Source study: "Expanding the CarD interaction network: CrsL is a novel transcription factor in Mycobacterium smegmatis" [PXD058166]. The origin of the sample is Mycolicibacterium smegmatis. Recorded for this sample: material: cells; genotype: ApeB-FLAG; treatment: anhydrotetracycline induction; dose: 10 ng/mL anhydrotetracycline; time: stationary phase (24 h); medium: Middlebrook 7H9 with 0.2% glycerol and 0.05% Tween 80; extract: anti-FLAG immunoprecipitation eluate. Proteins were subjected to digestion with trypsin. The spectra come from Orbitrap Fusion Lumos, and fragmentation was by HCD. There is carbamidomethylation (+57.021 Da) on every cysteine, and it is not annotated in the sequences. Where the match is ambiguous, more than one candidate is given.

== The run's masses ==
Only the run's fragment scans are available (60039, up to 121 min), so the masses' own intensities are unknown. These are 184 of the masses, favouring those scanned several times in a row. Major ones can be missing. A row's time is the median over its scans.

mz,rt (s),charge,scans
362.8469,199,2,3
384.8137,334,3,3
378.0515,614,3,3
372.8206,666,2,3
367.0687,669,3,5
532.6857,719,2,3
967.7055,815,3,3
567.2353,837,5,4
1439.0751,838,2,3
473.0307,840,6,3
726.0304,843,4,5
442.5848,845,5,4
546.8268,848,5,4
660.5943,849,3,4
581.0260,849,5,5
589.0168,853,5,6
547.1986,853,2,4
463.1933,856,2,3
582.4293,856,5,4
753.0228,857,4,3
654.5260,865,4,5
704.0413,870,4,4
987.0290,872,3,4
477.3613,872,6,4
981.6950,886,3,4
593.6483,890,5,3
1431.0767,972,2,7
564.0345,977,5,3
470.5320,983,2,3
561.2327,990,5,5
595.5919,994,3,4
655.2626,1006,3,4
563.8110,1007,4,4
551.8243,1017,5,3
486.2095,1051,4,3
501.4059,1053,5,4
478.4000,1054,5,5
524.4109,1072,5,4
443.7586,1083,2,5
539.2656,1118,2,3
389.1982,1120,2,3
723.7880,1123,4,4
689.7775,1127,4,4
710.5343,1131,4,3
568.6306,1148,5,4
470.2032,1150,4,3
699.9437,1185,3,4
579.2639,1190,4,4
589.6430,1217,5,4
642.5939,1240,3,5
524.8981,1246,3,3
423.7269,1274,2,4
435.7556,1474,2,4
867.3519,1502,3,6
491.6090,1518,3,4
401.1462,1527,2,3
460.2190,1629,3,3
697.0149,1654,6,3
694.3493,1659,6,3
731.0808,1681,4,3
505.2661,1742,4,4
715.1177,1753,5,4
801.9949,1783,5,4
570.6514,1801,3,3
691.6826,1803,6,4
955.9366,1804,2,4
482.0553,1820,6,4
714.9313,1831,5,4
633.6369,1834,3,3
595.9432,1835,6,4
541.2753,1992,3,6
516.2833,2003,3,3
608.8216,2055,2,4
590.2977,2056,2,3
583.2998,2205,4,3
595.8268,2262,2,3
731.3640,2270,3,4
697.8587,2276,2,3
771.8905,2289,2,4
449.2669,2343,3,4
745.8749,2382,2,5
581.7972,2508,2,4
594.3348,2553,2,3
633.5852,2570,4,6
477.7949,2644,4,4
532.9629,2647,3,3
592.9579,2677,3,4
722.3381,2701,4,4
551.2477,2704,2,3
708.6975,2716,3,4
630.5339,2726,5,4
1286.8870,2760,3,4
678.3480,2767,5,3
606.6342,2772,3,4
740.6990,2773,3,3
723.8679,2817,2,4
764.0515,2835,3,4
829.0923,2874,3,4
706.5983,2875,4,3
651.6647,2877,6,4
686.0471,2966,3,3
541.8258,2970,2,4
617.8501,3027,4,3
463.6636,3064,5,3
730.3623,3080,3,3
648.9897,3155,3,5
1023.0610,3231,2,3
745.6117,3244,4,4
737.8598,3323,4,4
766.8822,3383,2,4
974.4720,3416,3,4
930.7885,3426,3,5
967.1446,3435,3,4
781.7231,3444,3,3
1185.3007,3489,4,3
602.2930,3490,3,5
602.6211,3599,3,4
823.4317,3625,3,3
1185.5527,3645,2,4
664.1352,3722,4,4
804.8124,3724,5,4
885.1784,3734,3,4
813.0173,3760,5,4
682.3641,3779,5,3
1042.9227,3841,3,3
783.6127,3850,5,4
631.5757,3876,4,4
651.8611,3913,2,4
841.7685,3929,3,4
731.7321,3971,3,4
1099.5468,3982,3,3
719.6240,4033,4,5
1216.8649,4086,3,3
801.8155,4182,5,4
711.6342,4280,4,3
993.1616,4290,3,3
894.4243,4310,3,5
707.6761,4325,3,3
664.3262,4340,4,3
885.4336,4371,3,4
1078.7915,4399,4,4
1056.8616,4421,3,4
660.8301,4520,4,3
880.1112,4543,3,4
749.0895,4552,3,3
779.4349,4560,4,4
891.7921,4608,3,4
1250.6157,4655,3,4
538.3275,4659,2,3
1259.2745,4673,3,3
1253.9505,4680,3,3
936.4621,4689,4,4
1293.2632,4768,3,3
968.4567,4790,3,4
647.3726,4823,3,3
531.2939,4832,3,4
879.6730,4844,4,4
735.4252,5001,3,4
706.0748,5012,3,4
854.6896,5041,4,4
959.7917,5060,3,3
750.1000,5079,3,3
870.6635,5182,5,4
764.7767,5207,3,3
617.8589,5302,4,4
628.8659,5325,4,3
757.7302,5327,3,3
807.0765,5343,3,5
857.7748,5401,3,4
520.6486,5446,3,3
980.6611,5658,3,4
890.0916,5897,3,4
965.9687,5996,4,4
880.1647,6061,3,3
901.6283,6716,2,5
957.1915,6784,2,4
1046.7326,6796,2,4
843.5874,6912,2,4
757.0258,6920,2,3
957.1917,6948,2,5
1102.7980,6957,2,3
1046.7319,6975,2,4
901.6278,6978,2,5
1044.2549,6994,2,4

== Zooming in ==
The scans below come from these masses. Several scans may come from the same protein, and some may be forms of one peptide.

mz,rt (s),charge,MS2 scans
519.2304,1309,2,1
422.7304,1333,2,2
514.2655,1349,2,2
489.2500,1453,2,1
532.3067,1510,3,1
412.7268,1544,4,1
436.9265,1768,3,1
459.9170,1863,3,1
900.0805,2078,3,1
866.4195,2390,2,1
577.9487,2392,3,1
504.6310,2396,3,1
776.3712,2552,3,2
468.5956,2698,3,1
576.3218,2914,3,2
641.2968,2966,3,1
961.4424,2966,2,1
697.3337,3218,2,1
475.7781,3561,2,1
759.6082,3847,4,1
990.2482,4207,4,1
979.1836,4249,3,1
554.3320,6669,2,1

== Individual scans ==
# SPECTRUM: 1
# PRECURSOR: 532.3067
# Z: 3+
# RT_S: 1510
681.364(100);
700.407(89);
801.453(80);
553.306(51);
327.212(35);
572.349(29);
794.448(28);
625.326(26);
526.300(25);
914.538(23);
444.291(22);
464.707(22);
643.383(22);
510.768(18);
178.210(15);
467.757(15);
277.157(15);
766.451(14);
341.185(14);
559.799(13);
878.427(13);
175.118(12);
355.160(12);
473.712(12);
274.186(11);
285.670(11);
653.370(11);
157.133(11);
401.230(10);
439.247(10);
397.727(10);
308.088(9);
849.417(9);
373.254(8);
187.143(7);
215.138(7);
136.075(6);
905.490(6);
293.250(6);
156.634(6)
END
Peptide matches:
1) RVAPEQLTGAQAVVR, probability 0.99
Ion assignments: y1 at 175.118; int LT-CO at 187.143; int LT at 215.138; y2 at 274.186; b5++ at 277.157; b3 at 327.212; b6++ at 341.185; int PEQ at 355.160; y3 at 373.254; b7++ at 397.727; y8++ at 401.230; b8-H2O++ at 439.247; y4 at 444.291; b9-H2O++ at 467.757; p-H2O+++ at 526.300; b5 at 553.306; y5 at 572.349; y6 at 643.383; a6 at 653.370; b6 at 681.364; y7 at 700.407; a7 at 766.451; b7 at 794.448; y8 at 801.453; y9 at 914.538

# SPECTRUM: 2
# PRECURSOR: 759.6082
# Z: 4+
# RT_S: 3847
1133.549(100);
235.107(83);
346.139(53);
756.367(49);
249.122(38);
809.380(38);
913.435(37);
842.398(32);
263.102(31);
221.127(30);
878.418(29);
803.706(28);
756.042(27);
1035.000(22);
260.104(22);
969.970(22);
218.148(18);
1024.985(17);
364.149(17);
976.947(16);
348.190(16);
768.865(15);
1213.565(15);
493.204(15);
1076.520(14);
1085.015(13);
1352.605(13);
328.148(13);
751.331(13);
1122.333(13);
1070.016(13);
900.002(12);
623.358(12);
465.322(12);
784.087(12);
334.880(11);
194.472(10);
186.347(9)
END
Peptide matches:
1) DFTFVCPTEIAAFGKLNEDFEDRDAK, probability 0.90
Ion assignments: y2 at 218.148; int FT-CO at 221.127; a2 at 235.107; int FT at 249.122; int VC at 260.104; b2 at 263.102; int PTE at 328.148; b3-H2O at 346.139; int TFV at 348.190; b3 at 364.149; b4-H2O at 493.204; y20+++ at 756.042; y13++ at 768.865; y21+++ at 809.380; y14++ at 842.398; y16++ at 913.435; y17++ at 969.970; y19-NH3++ at 1076.520; y19++ at 1085.015; y20++ at 1133.549; y21++ at 1213.565; b12 at 1352.605

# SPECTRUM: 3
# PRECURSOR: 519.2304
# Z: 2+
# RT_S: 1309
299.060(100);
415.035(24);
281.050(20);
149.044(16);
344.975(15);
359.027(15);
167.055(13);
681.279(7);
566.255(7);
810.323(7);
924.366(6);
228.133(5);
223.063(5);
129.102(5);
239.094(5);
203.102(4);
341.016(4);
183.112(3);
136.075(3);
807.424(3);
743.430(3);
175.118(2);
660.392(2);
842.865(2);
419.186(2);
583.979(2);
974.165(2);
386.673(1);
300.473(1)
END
Peptide matches:
1) LNEDFEDR, probability 0.90
Ion assignments: y1 at 175.118; b2 at 228.133; y3 at 419.186; y4 at 566.255; y5 at 681.279; y6 at 810.323; y7 at 924.366

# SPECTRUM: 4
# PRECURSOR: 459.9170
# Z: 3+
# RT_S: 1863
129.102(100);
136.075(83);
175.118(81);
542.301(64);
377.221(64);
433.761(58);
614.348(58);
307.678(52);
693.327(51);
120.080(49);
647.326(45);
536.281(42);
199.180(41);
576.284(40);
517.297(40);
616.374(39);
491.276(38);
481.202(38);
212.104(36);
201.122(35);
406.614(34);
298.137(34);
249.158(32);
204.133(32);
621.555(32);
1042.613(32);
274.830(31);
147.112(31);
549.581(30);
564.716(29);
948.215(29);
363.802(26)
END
Peptide matches:
1) VIHADIDPAEIGK, probability 0.90
Ion assignments: y1-H2O at 129.102; y1 at 147.112; y2 at 204.133; y6++ at 307.678; y5 at 517.297; b5 at 536.281; y6 at 614.348

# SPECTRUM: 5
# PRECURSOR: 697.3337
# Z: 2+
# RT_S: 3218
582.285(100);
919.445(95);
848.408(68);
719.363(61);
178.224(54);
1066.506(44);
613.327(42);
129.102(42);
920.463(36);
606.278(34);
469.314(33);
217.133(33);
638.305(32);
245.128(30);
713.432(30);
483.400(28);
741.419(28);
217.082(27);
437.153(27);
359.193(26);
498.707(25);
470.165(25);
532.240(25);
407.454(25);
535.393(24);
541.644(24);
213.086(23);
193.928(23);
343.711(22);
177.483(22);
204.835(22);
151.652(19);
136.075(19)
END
Peptide matches:
1) [Acetyl]-TSPFAELNTTDR, probability 0.99
Ion assignments: b2-H2O at 213.086; y10++ at 582.285; y5 at 606.278; y6 at 719.363; y7 at 848.408; y8 at 919.445; y9 at 1066.506

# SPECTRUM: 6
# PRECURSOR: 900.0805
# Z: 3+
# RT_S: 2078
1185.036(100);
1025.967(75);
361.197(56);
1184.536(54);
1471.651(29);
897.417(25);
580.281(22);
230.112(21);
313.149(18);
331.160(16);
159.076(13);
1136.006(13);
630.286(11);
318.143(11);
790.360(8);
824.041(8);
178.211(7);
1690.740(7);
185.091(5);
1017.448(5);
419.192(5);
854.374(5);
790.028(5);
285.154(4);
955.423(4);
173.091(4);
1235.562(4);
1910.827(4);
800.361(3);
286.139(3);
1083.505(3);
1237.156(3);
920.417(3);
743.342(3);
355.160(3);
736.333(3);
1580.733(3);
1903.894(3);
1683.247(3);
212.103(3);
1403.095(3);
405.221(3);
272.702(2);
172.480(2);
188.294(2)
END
Peptide matches:
1) TGATPGYPGGRPDPYQQTSQYDWR, probability 0.90
Ion assignments: b2 at 159.076; int AT at 173.091; b3-H2O at 212.103; b3 at 230.112; b4-H2O at 313.149; int PGY at 318.143; b4 at 331.160; y2 at 361.197; int TPGY at 419.192; int PGGRPD at 580.281; b7-H2O at 630.286; y11++ at 736.333; y6 at 854.374; y14++ at 920.417; y7 at 955.423; y17-NH3++ at 1017.448; y17++ at 1025.967; y19++ at 1136.006; y20++ at 1184.536; y20++ M+1 at 1185.036; y11 at 1471.651

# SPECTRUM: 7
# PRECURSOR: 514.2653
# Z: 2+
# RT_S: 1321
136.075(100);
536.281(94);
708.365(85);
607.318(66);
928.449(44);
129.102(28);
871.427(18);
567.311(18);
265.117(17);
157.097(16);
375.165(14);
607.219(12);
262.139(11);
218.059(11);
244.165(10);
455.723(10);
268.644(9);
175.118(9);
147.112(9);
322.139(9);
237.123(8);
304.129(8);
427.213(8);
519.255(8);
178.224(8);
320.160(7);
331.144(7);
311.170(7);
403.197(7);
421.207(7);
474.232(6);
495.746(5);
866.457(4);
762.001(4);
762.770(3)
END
Peptide matches:
1) VGYTAPTYR, probability 0.99
Ion assignments: a2 at 129.102; Y immonium at 136.075; b2 at 157.097; y1 at 175.118; int YT-CO at 237.123; int YT at 265.117; y4++ at 268.644; int GYT-H2O at 304.129; b3 at 320.160; int GYT at 322.139; b4-H2O at 403.197; b4 at 421.207; y7-H2O++ at 427.213; y8-H2O++ at 455.723; b5-H2O at 474.232; y4-NH3 at 519.255; y4 at 536.281; y5 at 607.318; y6 at 708.365; y7 at 871.427; y8 at 928.449

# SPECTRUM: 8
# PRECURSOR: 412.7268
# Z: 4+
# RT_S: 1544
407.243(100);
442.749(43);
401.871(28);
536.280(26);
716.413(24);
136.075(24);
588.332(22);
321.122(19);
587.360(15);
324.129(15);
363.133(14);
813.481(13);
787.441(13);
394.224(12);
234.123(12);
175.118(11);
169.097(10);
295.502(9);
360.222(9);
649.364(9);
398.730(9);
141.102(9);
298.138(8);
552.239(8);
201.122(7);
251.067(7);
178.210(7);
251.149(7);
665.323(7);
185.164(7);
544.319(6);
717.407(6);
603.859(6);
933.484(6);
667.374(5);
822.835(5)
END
Compared with scan 4, this peptide measures about 270.15 Da heavier. Recurring here: scan 4's b5. Shifted by that mass, divided by the ion's charge: that scan's y5 to 787.441 (y7 here), y6++ to 442.749 (y8++ here).
Peptide matches:
1) VIHADIDPAEIGKNR, probability 0.99
Ion assignments: y1 at 175.118; a2 at 185.164; y8+++ at 295.502; int PAE at 298.138; int HAD at 324.129; y7++ at 394.224; y8++ at 442.749; b5 at 536.280; y5 at 587.360; b6 at 649.364; y7 at 787.441

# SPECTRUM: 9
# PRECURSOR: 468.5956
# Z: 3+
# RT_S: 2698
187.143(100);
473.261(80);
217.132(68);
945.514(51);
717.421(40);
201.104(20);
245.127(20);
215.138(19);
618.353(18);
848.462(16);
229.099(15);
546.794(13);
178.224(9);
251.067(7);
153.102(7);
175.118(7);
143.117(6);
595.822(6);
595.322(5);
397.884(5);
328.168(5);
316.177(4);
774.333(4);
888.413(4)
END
Peptide matches:
1) TLPFPMVSDLKR, probability 0.99
Ion assignments: y1 at 175.118; a2 at 187.143; int PM-CO at 201.104; b2 at 215.138; int PF-CO at 217.132; int PM at 229.099; int PF at 245.127; int PMV at 328.168; y8++ at 473.261; y9++ at 546.794; y10++ at 595.322; y10++ M+1 at 595.822; y5 at 618.353; y6 at 717.421; y7 at 848.462; y8 at 945.514

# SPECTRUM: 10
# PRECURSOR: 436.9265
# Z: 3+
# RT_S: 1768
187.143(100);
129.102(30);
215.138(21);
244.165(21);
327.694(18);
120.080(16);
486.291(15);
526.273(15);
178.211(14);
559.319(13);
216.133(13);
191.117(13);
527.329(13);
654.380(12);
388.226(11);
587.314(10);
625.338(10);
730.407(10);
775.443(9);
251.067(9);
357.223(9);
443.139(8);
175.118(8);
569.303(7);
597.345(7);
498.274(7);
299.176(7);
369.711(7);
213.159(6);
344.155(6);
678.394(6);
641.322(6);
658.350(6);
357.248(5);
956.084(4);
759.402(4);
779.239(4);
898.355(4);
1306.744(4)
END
Peptide matches:
1) SGRPGAVLVDIPK, probability 0.90
Ion assignments: y1-H2O at 129.102; y2 at 244.165; y3 at 357.248; b8++ at 369.711; a6 at 498.274; b6 at 526.273; a7 at 597.345; b7 at 625.338
Probably mixed in: TRVIGPDDDPDFLRK [z=4] - b3 at 357.223; b5 at 527.329; y5 at 678.394; y6 at 775.443

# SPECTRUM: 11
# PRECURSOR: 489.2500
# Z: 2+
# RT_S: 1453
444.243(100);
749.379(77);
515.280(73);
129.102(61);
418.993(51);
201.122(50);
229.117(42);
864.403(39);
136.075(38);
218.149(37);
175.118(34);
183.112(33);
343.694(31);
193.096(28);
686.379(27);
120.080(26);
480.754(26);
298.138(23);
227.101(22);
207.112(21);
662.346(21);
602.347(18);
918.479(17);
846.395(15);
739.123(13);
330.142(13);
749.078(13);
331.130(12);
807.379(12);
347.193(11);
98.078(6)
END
Peptide matches:
1) LDSFAPEAK, probability 0.99
Ion assignments: F immonium at 120.080; y1-H2O at 129.102; a2 at 201.122; y2 at 218.149; int PE at 227.101; b2 at 229.117; b3-H2O at 298.138; y3 at 347.193; y4 at 444.243; y5 at 515.280; y6 at 662.346; y7 at 749.379; y8-H2O at 846.395; y8 at 864.403

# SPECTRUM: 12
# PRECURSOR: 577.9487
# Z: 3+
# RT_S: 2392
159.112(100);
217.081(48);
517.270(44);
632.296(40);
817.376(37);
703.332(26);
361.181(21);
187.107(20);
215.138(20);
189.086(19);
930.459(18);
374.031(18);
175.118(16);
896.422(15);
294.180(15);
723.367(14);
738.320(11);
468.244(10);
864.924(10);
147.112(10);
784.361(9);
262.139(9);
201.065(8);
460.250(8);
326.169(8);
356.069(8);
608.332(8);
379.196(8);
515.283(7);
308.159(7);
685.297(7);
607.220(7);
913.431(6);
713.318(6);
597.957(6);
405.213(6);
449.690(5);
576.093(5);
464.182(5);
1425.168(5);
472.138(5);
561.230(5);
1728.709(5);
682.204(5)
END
Peptide matches:
1) ELTAACGVLNADGVADR, probability 0.99
Ion assignments: y1 at 175.118; a2 at 215.138; b3-H2O at 326.169; y3 at 361.181; y4 at 460.250; b5-H2O at 468.244; y5 at 517.270; y6 at 632.296; b7-H2O at 685.297; y7 at 703.332; b8-H2O at 784.361; y8 at 817.376; y9-NH3 at 913.431; y9 at 930.459

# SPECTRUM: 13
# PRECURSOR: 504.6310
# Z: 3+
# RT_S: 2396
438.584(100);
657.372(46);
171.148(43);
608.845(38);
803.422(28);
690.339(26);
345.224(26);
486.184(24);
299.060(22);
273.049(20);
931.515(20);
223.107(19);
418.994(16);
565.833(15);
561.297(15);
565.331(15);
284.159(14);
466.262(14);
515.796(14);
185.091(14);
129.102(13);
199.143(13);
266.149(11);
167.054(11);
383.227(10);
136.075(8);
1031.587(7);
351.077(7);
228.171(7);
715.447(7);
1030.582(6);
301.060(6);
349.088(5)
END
Peptide matches:
1) VVPSVVKLETDLGR, probability 0.99
Ion assignments: a2 at 171.148; int PS at 185.091; b2 at 199.143; int VK at 228.171; int VPS-H2O at 266.149; int VPS at 284.159; y3 at 345.224; b4 at 383.227; y12+++ at 438.584; y8++ at 466.262; y9++ at 515.796; y5 at 561.297; y10++ at 565.331; y10++ M+1 at 565.833; y11++ at 608.845; y12++ at 657.372; y6 at 690.339; y7 at 803.422; y8 at 931.515; y9 at 1030.582; y9 M+1 at 1031.587

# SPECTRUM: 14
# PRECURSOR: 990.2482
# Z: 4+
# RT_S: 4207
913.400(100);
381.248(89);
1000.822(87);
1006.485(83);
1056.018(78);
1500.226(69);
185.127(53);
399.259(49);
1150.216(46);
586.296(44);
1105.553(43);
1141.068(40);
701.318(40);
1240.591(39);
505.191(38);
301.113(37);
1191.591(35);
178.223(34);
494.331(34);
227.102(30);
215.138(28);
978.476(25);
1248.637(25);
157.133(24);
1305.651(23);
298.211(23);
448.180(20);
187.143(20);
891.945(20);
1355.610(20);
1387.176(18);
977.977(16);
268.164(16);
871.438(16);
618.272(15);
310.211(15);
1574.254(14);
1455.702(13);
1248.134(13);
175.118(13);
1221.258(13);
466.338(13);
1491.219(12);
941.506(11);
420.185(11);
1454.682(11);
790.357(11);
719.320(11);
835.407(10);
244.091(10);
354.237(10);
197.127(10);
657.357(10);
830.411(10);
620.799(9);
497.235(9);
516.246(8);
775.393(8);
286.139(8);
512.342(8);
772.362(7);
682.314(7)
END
Peptide matches:
1) ALLTIGDQFPEYDLTAVVGGDLSKVDAKQPDDYFTR, probability 0.99
Ion assignments: a2 at 157.133; y1 at 175.118; b2 at 185.127; int LT-CO at 187.143; int LT-H2O at 197.127; int LT at 215.138; int PE at 227.102; int DQ at 244.091; int IGD at 286.139; b3 at 298.211; int GDQ at 301.113; b4-H2O at 381.248; b4 at 399.259; int GDQF at 448.180; b5-H2O at 494.331; int PEYD at 505.191; b5 at 512.342; y4 at 586.296; int PEYDL at 618.272; y10++ at 620.799; y5 at 701.318; int PEYDLT at 719.320; y14++ at 835.407; y15++ at 891.945; y7 at 913.400; b9-H2O at 941.506; y17++ at 977.977; y17++ M+1 at 978.476; y18++ at 1006.485; y19++ at 1056.018; y20++ at 1105.553; y21++ at 1141.068; y22++ at 1191.591; y10 at 1240.591; y23++ at 1248.134; y23++ M+1 at 1248.637; y24++ at 1305.651; y11 at 1355.610; y25++ at 1387.176; y12 at 1454.682; y27-H2O++ at 1491.219; y27++ at 1500.226

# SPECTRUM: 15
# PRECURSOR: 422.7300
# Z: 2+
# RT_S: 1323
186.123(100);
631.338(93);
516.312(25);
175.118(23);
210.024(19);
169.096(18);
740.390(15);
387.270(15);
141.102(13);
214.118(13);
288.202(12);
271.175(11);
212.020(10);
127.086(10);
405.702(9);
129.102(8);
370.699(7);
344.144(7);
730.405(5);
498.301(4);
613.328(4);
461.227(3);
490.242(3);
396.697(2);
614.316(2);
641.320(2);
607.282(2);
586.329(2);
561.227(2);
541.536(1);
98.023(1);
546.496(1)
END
Peptide matches:
1) NVDEVLR, probability 0.99
Ion assignments: y1 at 175.118; a2 at 186.123; b2 at 214.118; y2-NH3 at 271.175; y2 at 288.202; int VDE at 344.144; y3 at 387.270; y4-H2O at 498.301; y4 at 516.312; y5-H2O at 613.328; y5-NH3 at 614.316; y5 at 631.338; y6 at 730.405

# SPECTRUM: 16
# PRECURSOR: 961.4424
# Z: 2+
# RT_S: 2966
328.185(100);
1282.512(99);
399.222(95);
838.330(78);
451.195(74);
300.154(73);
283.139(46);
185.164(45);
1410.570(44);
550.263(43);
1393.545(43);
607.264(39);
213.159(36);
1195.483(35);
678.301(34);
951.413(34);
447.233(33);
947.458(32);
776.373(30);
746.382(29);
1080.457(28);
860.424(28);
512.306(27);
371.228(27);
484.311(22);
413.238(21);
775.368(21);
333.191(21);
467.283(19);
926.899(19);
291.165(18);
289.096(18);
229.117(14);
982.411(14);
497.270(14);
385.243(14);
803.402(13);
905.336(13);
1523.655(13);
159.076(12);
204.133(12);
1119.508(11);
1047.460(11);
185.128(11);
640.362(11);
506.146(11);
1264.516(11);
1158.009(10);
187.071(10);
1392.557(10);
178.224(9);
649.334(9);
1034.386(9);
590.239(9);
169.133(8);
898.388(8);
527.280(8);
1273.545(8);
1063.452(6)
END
Peptide matches:
1) VLDALQSDELCACNWK, probability 0.99
Ion assignments: int AL at 185.128; a2 at 185.164; int DA at 187.071; b2 at 213.159; int LD at 229.117; int LDA at 300.154; b3 at 328.185; y2 at 333.191; a4 at 371.228; b4 at 399.222; int LDAL at 413.238; y3 at 447.233; a5 at 484.311; int CACN at 506.146; b5 at 512.306; y4-NH3 at 590.239; y4 at 607.264; b6 at 640.362; y5 at 678.301; y6 at 838.330; y7 at 951.413; y8 at 1080.457; y9 at 1195.483; y10 at 1282.512; y11-H2O at 1392.557; y11-NH3 at 1393.545; y11 at 1410.570; y12 at 1523.655
Probably mixed in: SAYPGQITSNMFCAGYLEGGKDSCQGDSGGPVVCSGK [z=4] - b2 at 159.076; y2 at 204.133; y3 at 291.165; y4 at 451.195; y5 at 550.263; y6 at 649.334; y7 at 746.382; y8 at 803.402; y9 at 860.424; y10 at 947.458; y12 at 1119.508

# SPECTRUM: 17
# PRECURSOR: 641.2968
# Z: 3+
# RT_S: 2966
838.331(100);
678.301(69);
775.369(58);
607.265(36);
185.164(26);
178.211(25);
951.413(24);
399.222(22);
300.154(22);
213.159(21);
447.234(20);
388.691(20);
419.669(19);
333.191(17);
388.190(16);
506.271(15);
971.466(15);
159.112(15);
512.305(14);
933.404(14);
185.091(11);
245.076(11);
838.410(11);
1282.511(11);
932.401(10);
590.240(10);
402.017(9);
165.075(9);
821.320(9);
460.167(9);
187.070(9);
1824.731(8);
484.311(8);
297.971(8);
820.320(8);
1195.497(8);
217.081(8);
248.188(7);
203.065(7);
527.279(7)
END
Same neutral mass as scan 16, at another charge and at about the same time. The peaks in common include that scan's b5, y2, y3, y4, y5, y6, y7 and y10.
Peptide matches:
1) VLDALQSDELCACNWK, probability 0.99
Ion assignments: a2 at 185.164; int DA at 187.070; int SD at 203.065; b2 at 213.159; int DE-CO at 217.081; int DE at 245.076; int LDA at 300.154; y2 at 333.191; b4 at 399.222; y6++ at 419.669; y3 at 447.234; int QSDE at 460.167; a5 at 484.311; b5 at 512.305; y4-NH3 at 590.240; y4 at 607.265; y5 at 678.301; y6 at 838.331; y7 at 951.413; b9 at 971.466; y10 at 1282.511

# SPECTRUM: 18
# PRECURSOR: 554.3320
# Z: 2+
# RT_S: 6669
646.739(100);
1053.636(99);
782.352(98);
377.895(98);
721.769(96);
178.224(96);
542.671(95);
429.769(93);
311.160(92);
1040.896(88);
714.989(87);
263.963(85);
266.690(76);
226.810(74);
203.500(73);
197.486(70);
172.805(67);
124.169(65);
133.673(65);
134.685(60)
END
Peptide matches: none found

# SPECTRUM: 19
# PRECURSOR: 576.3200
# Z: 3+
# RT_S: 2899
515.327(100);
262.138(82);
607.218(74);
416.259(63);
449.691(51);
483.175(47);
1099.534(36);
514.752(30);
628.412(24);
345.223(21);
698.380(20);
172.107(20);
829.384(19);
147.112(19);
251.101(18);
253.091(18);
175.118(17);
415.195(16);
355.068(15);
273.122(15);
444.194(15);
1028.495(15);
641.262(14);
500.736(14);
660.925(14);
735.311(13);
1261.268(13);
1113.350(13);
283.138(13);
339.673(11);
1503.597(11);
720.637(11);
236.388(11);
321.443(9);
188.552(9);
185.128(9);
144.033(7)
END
Peptide matches:
1) VDDRVIGSADALVAAVR, probability 0.90
Ion assignments: y1 at 175.118; y3 at 345.223; y4 at 416.259; b10++ at 514.752; y5 at 515.327; y6 at 628.412; b6 at 698.380; b10 at 1028.495; b11 at 1099.534

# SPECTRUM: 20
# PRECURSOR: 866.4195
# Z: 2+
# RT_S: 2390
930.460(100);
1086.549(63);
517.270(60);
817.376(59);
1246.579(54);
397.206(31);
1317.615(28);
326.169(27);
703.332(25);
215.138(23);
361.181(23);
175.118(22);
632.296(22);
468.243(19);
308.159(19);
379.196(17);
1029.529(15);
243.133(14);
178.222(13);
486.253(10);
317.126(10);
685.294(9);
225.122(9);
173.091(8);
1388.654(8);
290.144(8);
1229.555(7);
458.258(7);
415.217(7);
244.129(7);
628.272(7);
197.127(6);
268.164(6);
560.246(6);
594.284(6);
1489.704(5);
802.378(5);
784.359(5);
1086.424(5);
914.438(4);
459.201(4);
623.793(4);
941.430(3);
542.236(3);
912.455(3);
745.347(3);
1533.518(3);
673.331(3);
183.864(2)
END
Same neutral mass as scan 12, at another charge and at about the same time. The peaks in common include scan 12's y1, y3, y5, y6, y7, y8 and y9.
Peptide matches:
1) ELTAACGVLNADGVADR, probability 0.99
Ion assignments: int TA at 173.091; y1 at 175.118; a2 at 215.138; b2-H2O at 225.122; b2 at 243.133; int TAA at 244.129; y2 at 290.144; int CGV at 317.126; b3-H2O at 326.169; y3 at 361.181; b4-H2O at 397.206; b4 at 415.217; a5 at 458.258; b5-H2O at 468.243; b5 at 486.253; y5 at 517.270; y12++ at 623.793; b6-H2O at 628.272; y6 at 632.296; b7-H2O at 685.294; y7 at 703.332; y15++ at 745.347; b8-H2O at 784.359; b8 at 802.378; y8 at 817.376; y9-H2O at 912.455; y9 at 930.460; y10 at 1029.529; y11 at 1086.549; y12-NH3 at 1229.555; y12 at 1246.579; y13 at 1317.615; y14 at 1388.654; y15 at 1489.704

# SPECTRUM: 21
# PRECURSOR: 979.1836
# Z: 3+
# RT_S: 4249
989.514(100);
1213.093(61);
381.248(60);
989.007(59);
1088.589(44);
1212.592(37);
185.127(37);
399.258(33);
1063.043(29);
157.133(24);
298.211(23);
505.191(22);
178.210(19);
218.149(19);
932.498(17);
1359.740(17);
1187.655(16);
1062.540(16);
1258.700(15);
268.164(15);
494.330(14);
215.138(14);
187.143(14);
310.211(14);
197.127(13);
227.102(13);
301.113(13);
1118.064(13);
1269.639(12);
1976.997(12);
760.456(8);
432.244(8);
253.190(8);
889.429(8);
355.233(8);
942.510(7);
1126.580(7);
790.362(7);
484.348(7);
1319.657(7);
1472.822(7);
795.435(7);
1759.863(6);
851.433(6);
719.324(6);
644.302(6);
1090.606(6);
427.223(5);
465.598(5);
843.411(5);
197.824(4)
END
Against scan 14, this peptide measures about 1022.43 Da lighter. Recurring here: scan 14's b2, b3 and b4. Moved by the same mass, divided by the ion's charge: scan 14's y12 to 432.244 (y4 here), y27++ to 989.007 (y19++ here).
Peptide matches:
1) ALLTIGDQFPEYDLTAVVGGDLSKVDAK, probability 0.99
Ion assignments: a2 at 157.133; b2 at 185.127; int LT-CO at 187.143; int LT-H2O at 197.127; int LT at 215.138; y2 at 218.149; int PE at 227.102; b3 at 298.211; int GDQ at 301.113; b4-H2O at 381.248; b4 at 399.258; y4 at 432.244; b5-H2O at 494.330; int PEYD at 505.191; int PEYDLT at 719.324; y7 at 760.456; y9 at 932.498; y19++ at 989.007; y10 at 989.514; y20++ at 1062.540; y20++ M+1 at 1063.043; y11 at 1088.589; y21-NH3++ at 1118.064; y12 at 1187.655; y23++ at 1212.592; y23++ M+1 at 1213.093; y13 at 1258.700; y25++ at 1319.657; y14 at 1359.740; y15 at 1472.822; y19 at 1976.997

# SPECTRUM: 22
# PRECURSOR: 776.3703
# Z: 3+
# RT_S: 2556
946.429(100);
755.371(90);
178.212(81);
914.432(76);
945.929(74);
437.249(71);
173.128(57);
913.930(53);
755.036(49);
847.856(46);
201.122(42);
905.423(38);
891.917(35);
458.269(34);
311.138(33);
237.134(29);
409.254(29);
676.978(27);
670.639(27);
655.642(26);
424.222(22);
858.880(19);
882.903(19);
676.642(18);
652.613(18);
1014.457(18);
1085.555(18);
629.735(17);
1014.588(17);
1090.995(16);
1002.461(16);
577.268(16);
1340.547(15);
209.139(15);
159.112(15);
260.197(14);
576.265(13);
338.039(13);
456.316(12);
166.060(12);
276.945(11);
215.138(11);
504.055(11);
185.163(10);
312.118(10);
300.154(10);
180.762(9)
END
Peptide matches: no confident match

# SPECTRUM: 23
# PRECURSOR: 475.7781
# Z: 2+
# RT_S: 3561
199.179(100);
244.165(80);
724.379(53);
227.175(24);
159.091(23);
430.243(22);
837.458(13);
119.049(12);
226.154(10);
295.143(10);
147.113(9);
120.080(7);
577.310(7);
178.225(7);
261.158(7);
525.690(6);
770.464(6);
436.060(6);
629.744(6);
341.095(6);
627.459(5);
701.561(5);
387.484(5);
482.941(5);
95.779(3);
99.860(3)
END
Peptide matches:
1) IIFFWPK, probability 0.99
Ion assignments: F immonium at 120.080; y1 at 147.113; W immonium at 159.091; a2 at 199.179; y2-H2O at 226.154; b2 at 227.175; y2 at 244.165; int IF at 261.158; int FF at 295.143; y3 at 430.243; y4 at 577.310; y5 at 724.379; y6 at 837.458

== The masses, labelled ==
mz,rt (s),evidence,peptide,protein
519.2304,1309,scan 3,LNEDFEDR,MSMEG_4891
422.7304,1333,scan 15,NVDEVLR,MSMEG_4891
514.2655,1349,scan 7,VGYTAPTYR,Transmembrane protein (A0R053)
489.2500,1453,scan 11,LDSFAPEAK,ilvB
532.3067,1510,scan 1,RVAPEQLTGAQAVVR,ilvB
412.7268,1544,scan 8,VIHADIDPAEIGKNR,ilvB
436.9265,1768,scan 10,SGRPGAVLVDIPK,ilvB
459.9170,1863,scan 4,VIHADIDPAEIGK,ilvB
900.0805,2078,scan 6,TGATPGYPGGRPDPYQQTSQYDWR,"Peptidase S1 and S6, chymotrypsin/Hap (A0R3I6)"
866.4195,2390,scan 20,ELTAACGVLNADGVADR,MSMEG_4891
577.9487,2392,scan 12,ELTAACGVLNADGVADR,MSMEG_4891
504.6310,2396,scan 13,VVPSVVKLETDLGR,"Peptidase S1 and S6, chymotrypsin/Hap (A0R3I6)"
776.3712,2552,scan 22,unknown,-
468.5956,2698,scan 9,TLPFPMVSDLKR,MSMEG_4891
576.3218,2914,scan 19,VDDRVIGSADALVAAVR,"Peptidase S1 and S6, chymotrypsin/Hap (A0R3I6)"
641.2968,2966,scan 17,VLDALQSDELCACNWK,MSMEG_4891
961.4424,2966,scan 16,VLDALQSDELCACNWK,MSMEG_4891
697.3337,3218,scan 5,[Acetyl]-TSPFAELNTTDR,Transmembrane protein (A0R053)
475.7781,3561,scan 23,IIFFWPK,MSMEG_4891
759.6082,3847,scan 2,DFTFVCPTEIAAFGKLNEDFEDRDAK,MSMEG_4891
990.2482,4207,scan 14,ALLTIGDQFPEYDLTAVVGGDLSKVDAKQPDDYFTR,MSMEG_4891
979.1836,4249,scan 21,ALLTIGDQFPEYDLTAVVGGDLSKVDAK,MSMEG_4891
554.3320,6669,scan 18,unknown,-

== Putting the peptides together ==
- Scans 1, 4, 8, 10 and 11: 5 peptides of Acetolactate synthase (ilvB, I7FZV4). These scans cover residues 31-45, 184-196 and 322-345 of its 618 residues.
- Scans 2, 3, 9, 12, 14, 15, 16, 17, 20, 21 and 23: 9 peptides of Alkyl hydroperoxide reductase C (MSMEG_4891, A0R1V9). These scans cover residues 2-37, 49-81, 105-133 and 157-179 of its 195 residues.
- Scans 5 and 7: 2 peptides of Transmembrane protein (MSMEG_4264, A0R053). These scans cover residues 2-13 and 103-111 of its 187 residues.
- Scans 6, 13 and 19: 3 peptides of Peptidase S1 and S6, chymotrypsin/Hap (MSMEG_5486, A0R3I6). These scans cover residues 15-38, 144-157 and 397-413 of its 444 residues.